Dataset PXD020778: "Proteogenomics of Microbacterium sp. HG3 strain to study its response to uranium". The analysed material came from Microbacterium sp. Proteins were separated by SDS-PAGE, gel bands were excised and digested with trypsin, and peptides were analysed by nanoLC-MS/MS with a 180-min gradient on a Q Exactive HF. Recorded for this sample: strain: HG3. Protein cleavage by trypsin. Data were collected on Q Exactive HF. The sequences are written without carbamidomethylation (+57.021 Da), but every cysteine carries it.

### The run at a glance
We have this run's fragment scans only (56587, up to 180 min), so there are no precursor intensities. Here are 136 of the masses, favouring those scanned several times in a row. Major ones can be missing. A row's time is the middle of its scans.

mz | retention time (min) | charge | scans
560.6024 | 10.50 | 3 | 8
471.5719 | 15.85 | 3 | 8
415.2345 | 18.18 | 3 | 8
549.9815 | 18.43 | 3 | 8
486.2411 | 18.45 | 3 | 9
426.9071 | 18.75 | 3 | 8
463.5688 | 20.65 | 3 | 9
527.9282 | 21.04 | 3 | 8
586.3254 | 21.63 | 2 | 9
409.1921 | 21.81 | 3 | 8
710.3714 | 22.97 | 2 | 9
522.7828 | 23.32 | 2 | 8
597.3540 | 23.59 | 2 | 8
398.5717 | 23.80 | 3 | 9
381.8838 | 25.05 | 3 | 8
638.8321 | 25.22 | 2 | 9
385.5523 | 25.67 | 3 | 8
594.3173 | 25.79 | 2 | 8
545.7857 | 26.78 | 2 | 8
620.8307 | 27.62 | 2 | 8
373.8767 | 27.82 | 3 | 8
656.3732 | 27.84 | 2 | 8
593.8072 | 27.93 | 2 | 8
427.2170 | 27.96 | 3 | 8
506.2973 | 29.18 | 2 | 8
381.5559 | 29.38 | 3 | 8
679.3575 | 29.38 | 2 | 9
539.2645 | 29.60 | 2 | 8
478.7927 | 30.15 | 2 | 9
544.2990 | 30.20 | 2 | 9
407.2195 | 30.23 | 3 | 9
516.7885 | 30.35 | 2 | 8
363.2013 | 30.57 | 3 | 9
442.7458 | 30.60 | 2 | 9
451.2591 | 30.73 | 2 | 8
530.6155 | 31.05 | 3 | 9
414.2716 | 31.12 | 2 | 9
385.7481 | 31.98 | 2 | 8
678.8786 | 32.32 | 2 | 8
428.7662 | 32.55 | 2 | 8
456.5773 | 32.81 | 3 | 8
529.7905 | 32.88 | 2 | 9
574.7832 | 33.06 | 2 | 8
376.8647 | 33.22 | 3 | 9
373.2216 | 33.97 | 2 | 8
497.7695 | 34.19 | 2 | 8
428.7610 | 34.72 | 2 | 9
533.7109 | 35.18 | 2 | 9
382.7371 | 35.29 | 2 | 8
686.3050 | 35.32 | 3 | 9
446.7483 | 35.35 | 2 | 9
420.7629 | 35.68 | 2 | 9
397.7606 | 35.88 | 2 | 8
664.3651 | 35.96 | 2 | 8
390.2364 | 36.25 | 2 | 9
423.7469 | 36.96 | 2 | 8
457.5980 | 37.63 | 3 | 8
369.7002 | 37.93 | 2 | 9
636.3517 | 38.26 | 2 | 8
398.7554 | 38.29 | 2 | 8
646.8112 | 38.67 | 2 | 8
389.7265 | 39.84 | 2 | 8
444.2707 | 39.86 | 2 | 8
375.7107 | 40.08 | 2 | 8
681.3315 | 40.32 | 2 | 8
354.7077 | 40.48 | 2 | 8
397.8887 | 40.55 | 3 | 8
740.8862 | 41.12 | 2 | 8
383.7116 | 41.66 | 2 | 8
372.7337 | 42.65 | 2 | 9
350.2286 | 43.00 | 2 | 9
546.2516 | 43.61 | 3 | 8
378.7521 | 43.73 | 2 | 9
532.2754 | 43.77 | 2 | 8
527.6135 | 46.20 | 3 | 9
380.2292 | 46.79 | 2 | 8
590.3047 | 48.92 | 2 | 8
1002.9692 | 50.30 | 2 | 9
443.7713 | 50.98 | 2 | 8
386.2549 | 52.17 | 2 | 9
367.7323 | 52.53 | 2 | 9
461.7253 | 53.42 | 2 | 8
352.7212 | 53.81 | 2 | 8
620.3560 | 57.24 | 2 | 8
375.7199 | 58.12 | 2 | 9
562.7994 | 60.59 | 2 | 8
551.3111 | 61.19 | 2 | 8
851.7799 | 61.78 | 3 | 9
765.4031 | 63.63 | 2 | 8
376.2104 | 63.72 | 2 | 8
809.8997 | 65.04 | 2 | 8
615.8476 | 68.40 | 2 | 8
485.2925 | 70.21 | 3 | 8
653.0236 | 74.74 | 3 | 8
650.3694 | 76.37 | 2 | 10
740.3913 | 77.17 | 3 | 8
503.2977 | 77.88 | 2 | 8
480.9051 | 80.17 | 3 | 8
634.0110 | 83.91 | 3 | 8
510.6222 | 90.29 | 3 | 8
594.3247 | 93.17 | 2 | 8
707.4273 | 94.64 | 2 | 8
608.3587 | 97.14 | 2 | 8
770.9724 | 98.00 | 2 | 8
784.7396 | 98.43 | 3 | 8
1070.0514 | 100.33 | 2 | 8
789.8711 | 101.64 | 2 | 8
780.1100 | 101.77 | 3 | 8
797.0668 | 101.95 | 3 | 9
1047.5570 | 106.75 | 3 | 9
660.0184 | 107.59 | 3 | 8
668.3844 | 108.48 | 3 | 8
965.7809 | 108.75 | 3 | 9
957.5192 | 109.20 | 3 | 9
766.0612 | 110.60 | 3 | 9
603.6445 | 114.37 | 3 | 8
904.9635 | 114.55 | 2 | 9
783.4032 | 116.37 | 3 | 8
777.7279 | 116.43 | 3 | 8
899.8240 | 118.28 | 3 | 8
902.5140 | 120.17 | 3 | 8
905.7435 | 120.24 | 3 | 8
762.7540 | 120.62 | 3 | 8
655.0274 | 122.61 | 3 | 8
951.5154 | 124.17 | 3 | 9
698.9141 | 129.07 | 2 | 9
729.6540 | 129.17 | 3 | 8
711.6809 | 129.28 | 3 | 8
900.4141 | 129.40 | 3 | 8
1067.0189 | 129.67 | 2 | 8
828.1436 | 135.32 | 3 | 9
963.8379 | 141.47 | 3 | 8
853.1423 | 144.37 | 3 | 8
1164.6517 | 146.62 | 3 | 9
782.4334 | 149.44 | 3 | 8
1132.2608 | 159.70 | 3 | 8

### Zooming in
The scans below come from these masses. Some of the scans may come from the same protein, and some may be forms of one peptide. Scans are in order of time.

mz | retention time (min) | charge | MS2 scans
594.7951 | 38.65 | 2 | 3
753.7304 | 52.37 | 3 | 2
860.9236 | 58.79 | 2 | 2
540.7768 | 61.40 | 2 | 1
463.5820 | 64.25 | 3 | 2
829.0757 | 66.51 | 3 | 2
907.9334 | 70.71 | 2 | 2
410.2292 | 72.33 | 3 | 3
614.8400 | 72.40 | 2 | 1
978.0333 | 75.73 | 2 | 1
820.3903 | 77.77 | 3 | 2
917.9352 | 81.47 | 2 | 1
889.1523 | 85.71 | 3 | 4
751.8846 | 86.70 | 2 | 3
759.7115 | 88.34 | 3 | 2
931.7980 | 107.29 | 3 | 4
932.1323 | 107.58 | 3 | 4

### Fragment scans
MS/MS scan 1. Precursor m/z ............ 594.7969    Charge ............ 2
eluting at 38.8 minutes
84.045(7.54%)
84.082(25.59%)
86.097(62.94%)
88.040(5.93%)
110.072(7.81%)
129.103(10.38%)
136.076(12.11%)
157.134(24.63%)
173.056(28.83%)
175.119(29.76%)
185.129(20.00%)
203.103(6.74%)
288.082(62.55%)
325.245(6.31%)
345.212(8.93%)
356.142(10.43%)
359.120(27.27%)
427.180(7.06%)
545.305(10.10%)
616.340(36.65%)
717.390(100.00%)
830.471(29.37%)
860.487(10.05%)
What each peak is:
y1: 175.119
y4: 545.305
y5: 616.340
y6: 717.390
y7: 830.471
b2: 173.056
b3: 288.082
b4: 359.120
a1: 88.040
int(AL-CO): 157.134
int(AL): 185.129
Imm-E-H2O: 84.045
Imm-L/I: 86.097
Suggested sequence: DGDALTAEQLR, probability 99%

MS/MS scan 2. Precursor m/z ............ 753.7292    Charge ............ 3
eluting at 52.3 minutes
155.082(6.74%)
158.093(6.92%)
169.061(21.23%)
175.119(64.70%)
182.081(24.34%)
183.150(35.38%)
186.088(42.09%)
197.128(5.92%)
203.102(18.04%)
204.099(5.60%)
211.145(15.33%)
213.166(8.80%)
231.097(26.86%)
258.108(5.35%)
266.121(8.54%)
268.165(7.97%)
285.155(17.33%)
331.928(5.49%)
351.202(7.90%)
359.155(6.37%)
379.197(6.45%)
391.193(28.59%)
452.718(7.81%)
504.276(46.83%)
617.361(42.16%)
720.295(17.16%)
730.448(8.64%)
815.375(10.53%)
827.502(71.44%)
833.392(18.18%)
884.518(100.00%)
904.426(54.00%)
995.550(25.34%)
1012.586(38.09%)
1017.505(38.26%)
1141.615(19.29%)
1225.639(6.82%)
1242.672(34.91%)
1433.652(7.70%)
What each peak is:
y1: 175.119
y3: 391.193
y4: 504.276
y5: 617.361
y6: 730.448
y7: 827.502
y8: 884.518
y9: 1012.586
y10: 1141.615
y11: 1242.672
b3: 266.121
b7: 720.295
b8: 833.392
b9: 904.426
b9^2: 452.718
b10: 1017.505
y1-NH3: 158.093
y9-NH3: 995.550
y11-NH3: 1225.639
b8-H2O: 815.375
int(GP): 155.082
int(PI-CO): 183.150
int(QG): 186.088
int(TE-CO): 203.102
int(PI): 211.145
int(TE): 231.097
int(EQ): 258.108
int(GPI): 268.165
int(TEQ): 359.155
Suggested sequence: GAHSEHTIAITEQGPIILTDR, probability 99%

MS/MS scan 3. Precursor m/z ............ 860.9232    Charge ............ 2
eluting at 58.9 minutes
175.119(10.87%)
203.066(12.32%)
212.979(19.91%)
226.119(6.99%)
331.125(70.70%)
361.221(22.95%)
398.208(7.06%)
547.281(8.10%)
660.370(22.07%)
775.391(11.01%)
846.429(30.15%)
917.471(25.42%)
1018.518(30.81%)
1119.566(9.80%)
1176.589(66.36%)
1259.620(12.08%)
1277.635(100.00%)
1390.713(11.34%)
What each peak is:
y1: 175.119
y3: 361.221
y5: 547.281
y6: 660.370
y7: 775.391
y8: 846.429
y9: 917.471
y10: 1018.518
y11: 1119.566
y12: 1176.589
y13: 1277.635
y14: 1390.713
b2: 203.066
b3: 331.125
y13-H2O: 1259.620
Suggested sequence: SDQITGTTAADIADSVR, probability 99%

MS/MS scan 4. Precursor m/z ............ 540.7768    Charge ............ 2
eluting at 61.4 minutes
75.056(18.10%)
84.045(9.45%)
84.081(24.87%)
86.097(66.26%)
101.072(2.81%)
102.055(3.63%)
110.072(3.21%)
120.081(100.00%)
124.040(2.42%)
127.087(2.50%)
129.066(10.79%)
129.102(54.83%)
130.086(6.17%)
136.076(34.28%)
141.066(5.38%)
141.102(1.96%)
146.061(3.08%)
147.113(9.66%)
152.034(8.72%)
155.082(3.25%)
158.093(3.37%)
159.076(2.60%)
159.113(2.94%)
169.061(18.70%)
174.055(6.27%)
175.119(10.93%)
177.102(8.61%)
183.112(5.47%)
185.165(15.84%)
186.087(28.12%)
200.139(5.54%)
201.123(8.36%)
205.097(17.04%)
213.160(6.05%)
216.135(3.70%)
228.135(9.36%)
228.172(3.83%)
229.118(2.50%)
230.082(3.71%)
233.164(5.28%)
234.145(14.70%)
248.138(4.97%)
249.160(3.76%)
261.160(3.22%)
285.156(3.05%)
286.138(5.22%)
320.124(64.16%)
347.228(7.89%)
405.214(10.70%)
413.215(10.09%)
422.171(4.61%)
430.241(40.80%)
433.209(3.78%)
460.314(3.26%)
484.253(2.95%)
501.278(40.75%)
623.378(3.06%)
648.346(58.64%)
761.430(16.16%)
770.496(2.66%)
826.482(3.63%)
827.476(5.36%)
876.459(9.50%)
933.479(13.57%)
What each peak is:
y1: 175.119
y4: 430.241
y5: 501.278
y6: 648.346
y7: 761.430
y8: 876.459
y9: 933.479
b2: 205.097
b3: 320.124
b4: 433.209
y1-NH3: 158.093
y4-NH3: 413.215
y5-NH3: 484.253
a2: 177.102
a4: 405.214
int(PG-CO): 127.087
int(GT-H2O): 141.066
int(PG): 155.082
int(GT): 159.076
int(DL-CO): 201.123
int(DL): 229.118
int(LF-CO): 233.164
int(LF): 261.160
int(GDL): 286.138
Imm-L/I: 86.097
Imm-F: 120.081
Suggested sequence: FGDLFAPGTR, probability 99%

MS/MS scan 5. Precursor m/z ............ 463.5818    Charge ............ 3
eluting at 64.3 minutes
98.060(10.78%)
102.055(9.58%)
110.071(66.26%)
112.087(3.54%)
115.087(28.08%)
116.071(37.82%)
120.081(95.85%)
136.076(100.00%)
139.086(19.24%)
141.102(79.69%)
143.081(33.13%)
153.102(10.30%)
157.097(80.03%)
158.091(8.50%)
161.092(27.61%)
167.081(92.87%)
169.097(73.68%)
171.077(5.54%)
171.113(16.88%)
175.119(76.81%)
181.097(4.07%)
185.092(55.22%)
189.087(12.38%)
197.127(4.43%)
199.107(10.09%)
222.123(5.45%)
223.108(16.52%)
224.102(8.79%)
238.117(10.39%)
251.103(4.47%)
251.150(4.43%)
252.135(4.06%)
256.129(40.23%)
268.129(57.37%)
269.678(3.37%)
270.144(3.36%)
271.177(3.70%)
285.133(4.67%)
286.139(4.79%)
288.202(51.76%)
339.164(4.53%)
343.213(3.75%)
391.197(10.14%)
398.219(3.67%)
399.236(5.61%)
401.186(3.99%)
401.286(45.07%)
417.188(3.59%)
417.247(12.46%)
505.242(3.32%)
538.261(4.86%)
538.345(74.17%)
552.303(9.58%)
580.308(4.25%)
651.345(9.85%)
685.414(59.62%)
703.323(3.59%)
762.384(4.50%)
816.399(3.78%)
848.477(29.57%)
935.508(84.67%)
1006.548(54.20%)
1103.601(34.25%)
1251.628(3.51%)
What each peak is:
y1: 175.119
y2: 288.202
y3: 401.286
y4: 538.345
y4^2: 269.678
y5: 685.414
y5^2: 343.213
y6: 848.477
y7: 935.508
y8: 1006.548
y9: 1103.601
y9^2: 552.303
b2: 185.092
b3: 286.139
y1-NH3: 158.091
y2-NH3: 271.177
b2-H2O: 167.081
b3-H2O: 268.129
a2: 157.097
int(PA-CO): 141.102
int(ST-CO): 161.092
int(PA): 169.097
int(ST-H2O): 171.077
int(TP-CO): 171.113
int(TP-H2O): 181.097
int(ST): 189.087
int(TP): 199.107
int(SY-CO): 223.108
int(PAS-H2O): 238.117
int(SY): 251.103
int(HL): 251.150
int(TPA-H2O): 252.135
int(PAS): 256.129
int(TPA): 270.144
int(FH): 285.133
int(FHL): 398.219
int(PASYFH): 703.323
Imm-H: 110.071
Imm-R-NH3: 112.087
Imm-F: 120.081
Imm-Y: 136.076
Suggested sequence: PSTPASYFHLLR, probability 90%
From: Multifunctional oxoglutarate decarboxylase/oxoglutarate dehydrogenase thiamine pyrophosphate-binding subunit/dihydrolipoyllysine-residue succinyltransferase subunit (NMQ05_11185, A0ACD4B2P6, Microbacterium maritypicum)

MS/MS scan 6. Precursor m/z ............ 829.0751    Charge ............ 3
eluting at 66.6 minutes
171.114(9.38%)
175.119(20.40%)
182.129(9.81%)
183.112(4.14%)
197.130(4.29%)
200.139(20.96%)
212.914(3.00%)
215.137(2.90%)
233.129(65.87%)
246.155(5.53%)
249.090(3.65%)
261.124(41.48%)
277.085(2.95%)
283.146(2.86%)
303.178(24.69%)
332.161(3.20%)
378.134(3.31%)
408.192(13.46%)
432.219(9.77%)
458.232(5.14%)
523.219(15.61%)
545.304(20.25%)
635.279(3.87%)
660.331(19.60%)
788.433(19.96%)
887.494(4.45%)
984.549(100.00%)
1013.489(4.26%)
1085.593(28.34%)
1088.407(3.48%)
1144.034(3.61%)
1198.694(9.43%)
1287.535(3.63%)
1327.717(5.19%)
What each peak is:
y1: 175.119
y2: 246.155
y3: 303.178
y4: 432.219
y5: 545.304
y6: 660.331
y7: 788.433
y8: 887.494
y9: 984.549
y10: 1085.593
y12: 1327.717
y18^2: 1013.489
b2: 200.139
b11: 1287.535
b2-H2O: 182.129
b2-NH3: 183.112
int(PV): 197.130
int(LT): 215.137
int(PY-CO): 233.129
int(M(+15.99)T): 249.090
int(PY): 261.124
int(APY): 332.161
int(PYF): 408.192
int(PYFD): 523.219
Suggested sequence: KAPYFDGM(+15.99)TMELTPVKDIEGAR, probability 60% / KAPYFDGMTM(+15.99)ELTPVKDIEGAR, probability 35%
These differ only in where the modification sits.

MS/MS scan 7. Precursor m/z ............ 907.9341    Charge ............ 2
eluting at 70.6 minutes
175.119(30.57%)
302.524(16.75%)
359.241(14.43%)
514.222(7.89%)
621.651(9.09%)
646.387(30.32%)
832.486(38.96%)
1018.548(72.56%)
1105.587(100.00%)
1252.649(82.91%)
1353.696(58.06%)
What each peak is:
y1: 175.119
y3: 359.241
y6: 646.387
y8: 832.486
y10: 1018.548
y11: 1105.587
y12: 1252.649
y13: 1353.696
Suggested sequence: GDMGTTFSGESVSTVLAR, probability 90%
From: Peptide ABC transporter (dppB, A0A4Y4B536, Microbacterium maritypicum)

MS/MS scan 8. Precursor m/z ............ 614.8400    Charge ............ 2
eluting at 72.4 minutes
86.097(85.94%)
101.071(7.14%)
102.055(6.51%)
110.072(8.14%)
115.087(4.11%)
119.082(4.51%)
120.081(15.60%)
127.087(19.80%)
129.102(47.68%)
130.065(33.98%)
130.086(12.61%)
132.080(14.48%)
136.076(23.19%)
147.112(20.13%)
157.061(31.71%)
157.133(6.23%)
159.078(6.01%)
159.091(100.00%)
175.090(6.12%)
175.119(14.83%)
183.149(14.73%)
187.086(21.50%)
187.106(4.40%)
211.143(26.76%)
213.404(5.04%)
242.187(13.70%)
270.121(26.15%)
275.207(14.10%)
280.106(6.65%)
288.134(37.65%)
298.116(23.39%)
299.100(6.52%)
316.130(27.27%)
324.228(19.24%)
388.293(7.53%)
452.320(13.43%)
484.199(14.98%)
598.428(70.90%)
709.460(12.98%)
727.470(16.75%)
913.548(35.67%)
What each peak is:
y1: 147.112
y2: 275.207
y3: 388.293
y5: 598.428
y6: 727.470
y7: 913.548
b2: 316.130
y1-H2O: 129.102
y1-NH3: 130.086
y6-H2O: 709.460
b2-H2O: 298.116
b3-H2O: 484.199
a1: 102.055
a2: 288.134
int(PL-CO): 183.149
int(PL): 211.143
int(LK): 242.187
int(PLL): 324.228
int(PLLK): 452.320
Imm-L/I: 86.097
Imm-W: 159.091
Suggested sequence: EWWEPLLKK, probability 99%

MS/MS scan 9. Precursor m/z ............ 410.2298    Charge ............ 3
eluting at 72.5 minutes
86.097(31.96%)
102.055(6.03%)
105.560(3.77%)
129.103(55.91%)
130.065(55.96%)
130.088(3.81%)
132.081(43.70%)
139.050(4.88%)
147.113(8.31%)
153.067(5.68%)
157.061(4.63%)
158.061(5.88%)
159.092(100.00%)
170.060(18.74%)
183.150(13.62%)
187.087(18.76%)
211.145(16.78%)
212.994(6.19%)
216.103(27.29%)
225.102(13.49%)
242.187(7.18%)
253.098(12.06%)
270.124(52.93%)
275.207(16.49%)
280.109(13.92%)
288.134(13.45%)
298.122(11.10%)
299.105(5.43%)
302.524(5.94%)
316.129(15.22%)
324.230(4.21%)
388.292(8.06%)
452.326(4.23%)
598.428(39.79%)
Same neutral mass as scan 8, at another charge and at about the same time. Shared peaks include that scan's b2, y1, y2, y3 and y5.
What each peak is:
y1: 147.113
y2: 275.207
y3: 388.292
y5: 598.428
b2: 316.129
y1-H2O: 129.103
y1-NH3: 130.088
b2-H2O: 298.122
a1: 102.055
a2: 288.134
int(PLL): 324.230
int(PLLK): 452.326
Imm-L/I: 86.097
Imm-W: 159.092
Suggested sequence: EWWEPLLKK, probability 95%

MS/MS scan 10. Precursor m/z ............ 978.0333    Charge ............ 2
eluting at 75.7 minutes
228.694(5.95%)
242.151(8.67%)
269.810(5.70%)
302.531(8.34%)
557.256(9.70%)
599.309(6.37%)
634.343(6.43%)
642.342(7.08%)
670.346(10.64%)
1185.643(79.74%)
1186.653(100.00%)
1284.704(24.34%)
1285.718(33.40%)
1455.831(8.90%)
What each peak is: no assignments
Suggested sequence: AGGRQEKVEVGTIVQLDR, probability 20% / LPTAGETVAGGRLSRDLGGK, probability 10% / something unlisted, probability 70%
The fragments do not clearly separate these candidates.
From: 50S ribosomal protein L21 (rplU, A0ACD4BAA8, Microbacterium maritypicum), if the peptide is right

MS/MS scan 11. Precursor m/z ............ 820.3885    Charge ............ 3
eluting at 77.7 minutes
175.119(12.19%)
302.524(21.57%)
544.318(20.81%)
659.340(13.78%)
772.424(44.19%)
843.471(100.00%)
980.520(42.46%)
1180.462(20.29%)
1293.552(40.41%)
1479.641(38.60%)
What each peak is:
y1: 175.119
y5: 544.318
y6: 659.340
y7: 772.424
y8: 843.471
y9: 980.520
b10: 1180.462
b11: 1293.552
b12: 1479.641
Suggested sequence: YGREEATDEELWHALDIAQGR, probability 90%
From: ABC transporter ATP-binding protein (PWF71_15410, A0AAJ5VAH2, Microbacterium maritypicum)

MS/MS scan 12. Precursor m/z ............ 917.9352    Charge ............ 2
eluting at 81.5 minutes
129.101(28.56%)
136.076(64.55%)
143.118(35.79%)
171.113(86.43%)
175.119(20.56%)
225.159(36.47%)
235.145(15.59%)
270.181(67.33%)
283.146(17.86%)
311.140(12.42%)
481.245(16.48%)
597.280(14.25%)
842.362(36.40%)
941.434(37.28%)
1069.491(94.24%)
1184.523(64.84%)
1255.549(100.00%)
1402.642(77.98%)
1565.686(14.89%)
What each peak is:
y1: 175.119
y4: 597.280
y6: 842.362
y7: 941.434
y9: 1069.491
y10: 1184.523
y11: 1255.549
y13: 1565.686
b2: 171.113
b3: 270.181
a2: 143.118
int(YF-CO): 283.146
int(YF): 311.140
int(AVYF): 481.245
Imm-Y: 136.076
Suggested sequence: VAVYFADGAVNMYQMR, probability 99%
From: CDP-glycerol glycerophosphotransferase family protein (NMQ05_11555, A0ACD4B2J5, Microbacterium maritypicum)

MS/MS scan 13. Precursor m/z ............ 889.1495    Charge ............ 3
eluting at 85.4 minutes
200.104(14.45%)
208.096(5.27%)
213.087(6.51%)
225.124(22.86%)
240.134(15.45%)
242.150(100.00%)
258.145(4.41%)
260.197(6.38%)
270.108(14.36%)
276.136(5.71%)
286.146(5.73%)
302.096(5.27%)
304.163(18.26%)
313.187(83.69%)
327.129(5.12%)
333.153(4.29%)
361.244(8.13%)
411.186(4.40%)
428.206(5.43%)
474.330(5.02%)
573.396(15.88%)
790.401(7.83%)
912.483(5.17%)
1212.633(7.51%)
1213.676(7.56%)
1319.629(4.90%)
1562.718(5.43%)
What each peak is:
y2: 260.197
y3: 361.244
y4: 474.330
y5: 573.396
y12: 1213.676
b2: 242.150
b3: 313.187
b2-NH3: 225.124
int(QA): 200.104
int(DGE): 302.096
Suggested sequence: IQALDGEVDLEIRPGVQSGDVLTIK, probability 90%

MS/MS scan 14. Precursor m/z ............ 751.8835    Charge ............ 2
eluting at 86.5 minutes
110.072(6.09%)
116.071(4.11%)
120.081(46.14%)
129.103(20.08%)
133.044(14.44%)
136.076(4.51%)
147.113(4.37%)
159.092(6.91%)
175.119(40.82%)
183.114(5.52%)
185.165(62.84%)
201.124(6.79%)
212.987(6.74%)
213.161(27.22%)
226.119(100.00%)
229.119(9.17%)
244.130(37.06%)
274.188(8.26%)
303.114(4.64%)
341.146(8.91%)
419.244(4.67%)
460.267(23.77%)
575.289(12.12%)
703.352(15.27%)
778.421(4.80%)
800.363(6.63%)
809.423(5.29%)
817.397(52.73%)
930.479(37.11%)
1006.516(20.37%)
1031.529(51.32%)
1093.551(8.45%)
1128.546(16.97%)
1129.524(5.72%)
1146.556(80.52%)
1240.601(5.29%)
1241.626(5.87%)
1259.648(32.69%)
What each peak is:
y1: 175.119
y2: 274.188
y3: 460.267
y4: 575.289
y5: 703.352
y6: 817.397
y7: 930.479
y8: 1031.529
y9: 1146.556
y10: 1259.648
b3: 244.130
y6-NH3: 800.363
y9-H2O: 1128.546
y9-NH3: 1129.524
y10-H2O: 1241.626
b3-H2O: 226.119
int(VL-CO): 185.165
int(LD-CO): 201.124
int(VL): 213.161
int(LD): 229.119
Imm-W: 159.092
Suggested sequence: GSVLDTLNQDWVR, probability 90% / GSVIDTLNQDWVR, probability 10%
These differ only by I and L, which have the same mass.
From: Peptide ABC transporter (dppB, A0A4Y4B536, Microbacterium maritypicum)

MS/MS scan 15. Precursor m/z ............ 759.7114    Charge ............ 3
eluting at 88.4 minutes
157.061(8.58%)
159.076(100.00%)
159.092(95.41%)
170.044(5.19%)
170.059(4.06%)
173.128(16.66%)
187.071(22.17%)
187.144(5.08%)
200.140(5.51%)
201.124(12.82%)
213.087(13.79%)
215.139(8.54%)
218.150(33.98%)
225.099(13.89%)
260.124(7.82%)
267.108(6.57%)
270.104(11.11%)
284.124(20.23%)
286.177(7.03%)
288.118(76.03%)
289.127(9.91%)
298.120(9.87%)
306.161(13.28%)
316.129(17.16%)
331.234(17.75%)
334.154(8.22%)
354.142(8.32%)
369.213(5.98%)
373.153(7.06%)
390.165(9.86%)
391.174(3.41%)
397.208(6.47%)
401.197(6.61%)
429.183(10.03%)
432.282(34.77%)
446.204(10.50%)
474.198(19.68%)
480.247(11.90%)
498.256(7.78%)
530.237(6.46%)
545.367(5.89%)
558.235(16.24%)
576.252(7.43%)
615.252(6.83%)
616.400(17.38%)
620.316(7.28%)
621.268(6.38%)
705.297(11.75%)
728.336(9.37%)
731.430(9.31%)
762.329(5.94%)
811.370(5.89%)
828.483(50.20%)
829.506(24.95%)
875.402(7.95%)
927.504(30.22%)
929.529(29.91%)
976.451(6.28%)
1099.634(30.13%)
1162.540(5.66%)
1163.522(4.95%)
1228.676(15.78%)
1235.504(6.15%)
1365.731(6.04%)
What each peak is:
y2: 218.150
y3: 331.234
y4: 432.282
y5: 545.367
y6: 616.400
y7: 731.430
y8: 828.483
y9: 929.529
y11: 1099.634
y12: 1228.676
y13: 1365.731
b2: 159.076
b3: 288.118
b4: 474.198
b5: 621.268
b11: 1235.504
y2-H2O: 200.140
y2-NH3: 201.124
a3: 260.124
a4: 446.204
int(GE): 187.071
int(IT-CO): 187.144
int(PD): 213.087
int(IT): 215.139
int(SH): 225.099
int(HE): 267.108
int(PDA): 284.124
int(AIT): 286.177
int(EW-H2O): 298.120
int(WF-CO): 306.161
int(EW): 316.129
int(WF): 334.154
int(SHE): 354.142
int(GITP): 369.213
int(GEW): 373.153
int(WFG): 391.174
int(PDAI): 397.208
int(PDAIT): 498.256
Imm-W: 159.092
Suggested sequence: TGEWFGFSHEGITPDAITLAK, probability 99%

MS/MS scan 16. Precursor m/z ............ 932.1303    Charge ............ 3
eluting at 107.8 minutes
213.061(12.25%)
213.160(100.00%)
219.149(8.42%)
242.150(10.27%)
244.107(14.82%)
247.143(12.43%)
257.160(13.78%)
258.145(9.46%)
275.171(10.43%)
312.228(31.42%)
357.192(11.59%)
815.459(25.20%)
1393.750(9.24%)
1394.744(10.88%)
What each peak is:
b2: 213.160
b3: 312.228
int(VGT): 258.145
Suggested sequence: IVVLDGGTMVGVGTHEELLETSDTYR isolated at M+3, probability 60% / something unlisted, probability 40%
From: ABC transporter ATP-binding protein (PWF71_15410, A0AAJ5VAH2, Microbacterium maritypicum), if the peptide is right

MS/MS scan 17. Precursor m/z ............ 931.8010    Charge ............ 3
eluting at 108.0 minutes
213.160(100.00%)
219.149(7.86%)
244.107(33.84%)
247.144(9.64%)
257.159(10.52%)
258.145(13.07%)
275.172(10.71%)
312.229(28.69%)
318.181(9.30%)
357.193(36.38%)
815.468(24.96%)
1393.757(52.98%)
What each peak is:
b2: 213.160
b3: 312.229
int(VGT): 258.145
Suggested sequence: IVVLDGGTMVGVGTHEELLETSDTYR isolated at M+2, probability 60% / something unlisted, probability 40%
From: ABC transporter ATP-binding protein (PWF71_15410, A0AAJ5VAH2, Microbacterium maritypicum), if the peptide is right

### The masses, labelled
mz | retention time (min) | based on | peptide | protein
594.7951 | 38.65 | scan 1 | DGDALTAEQLR | -
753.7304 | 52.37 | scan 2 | GAHSEHTIAITEQGPIILTDR | -
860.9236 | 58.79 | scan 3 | SDQITGTTAADIADSVR | -
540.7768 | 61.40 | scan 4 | FGDLFAPGTR | -
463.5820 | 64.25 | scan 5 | PSTPASYFHLLR | Multifunctional oxoglutarate decarboxylase/oxoglutarate dehydrogenase thiamine pyrophosphate-binding subunit/dihydrolipoyllysine-residue succinyltransferase subunit (A0ACD4B2P6)
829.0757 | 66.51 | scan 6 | KAPYFDGM(+15.99)TMELTPVKDIEGAR (site uncertain) | -
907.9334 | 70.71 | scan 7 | GDMGTTFSGESVSTVLAR | dppB
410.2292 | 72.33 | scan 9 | EWWEPLLKK | -
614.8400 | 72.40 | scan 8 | EWWEPLLKK | -
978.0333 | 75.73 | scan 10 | AGGRQEKVEVGTIVQLDR (only a guess) | rplU, if the peptide is right
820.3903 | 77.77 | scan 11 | YGREEATDEELWHALDIAQGR | ABC transporter ATP-binding protein (A0AAJ5VAH2)
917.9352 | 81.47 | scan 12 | VAVYFADGAVNMYQMR | CDP-glycerol glycerophosphotransferase family protein (A0ACD4B2J5)
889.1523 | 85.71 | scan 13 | IQALDGEVDLEIRPGVQSGDVLTIK | -
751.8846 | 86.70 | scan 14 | GSVLDTLNQDWVR | dppB
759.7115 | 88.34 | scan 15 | TGEWFGFSHEGITPDAITLAK | -
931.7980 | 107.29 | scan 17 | IVVLDGGTMVGVGTHEELLETSDTYR isolated at M+2 (uncertain) | ABC transporter ATP-binding protein (A0AAJ5VAH2), if the peptide is right
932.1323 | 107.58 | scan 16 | IVVLDGGTMVGVGTHEELLETSDTYR isolated at M+3 (uncertain) | ABC transporter ATP-binding protein (A0AAJ5VAH2), if the peptide is right

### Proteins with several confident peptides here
- Scans 7 and 14: 2 peptides of Peptide ABC transporter (dppB, A0A4Y4B536, Microbacterium maritypicum). These scans cover residues 76-93 and 196-208 of its 309 residues.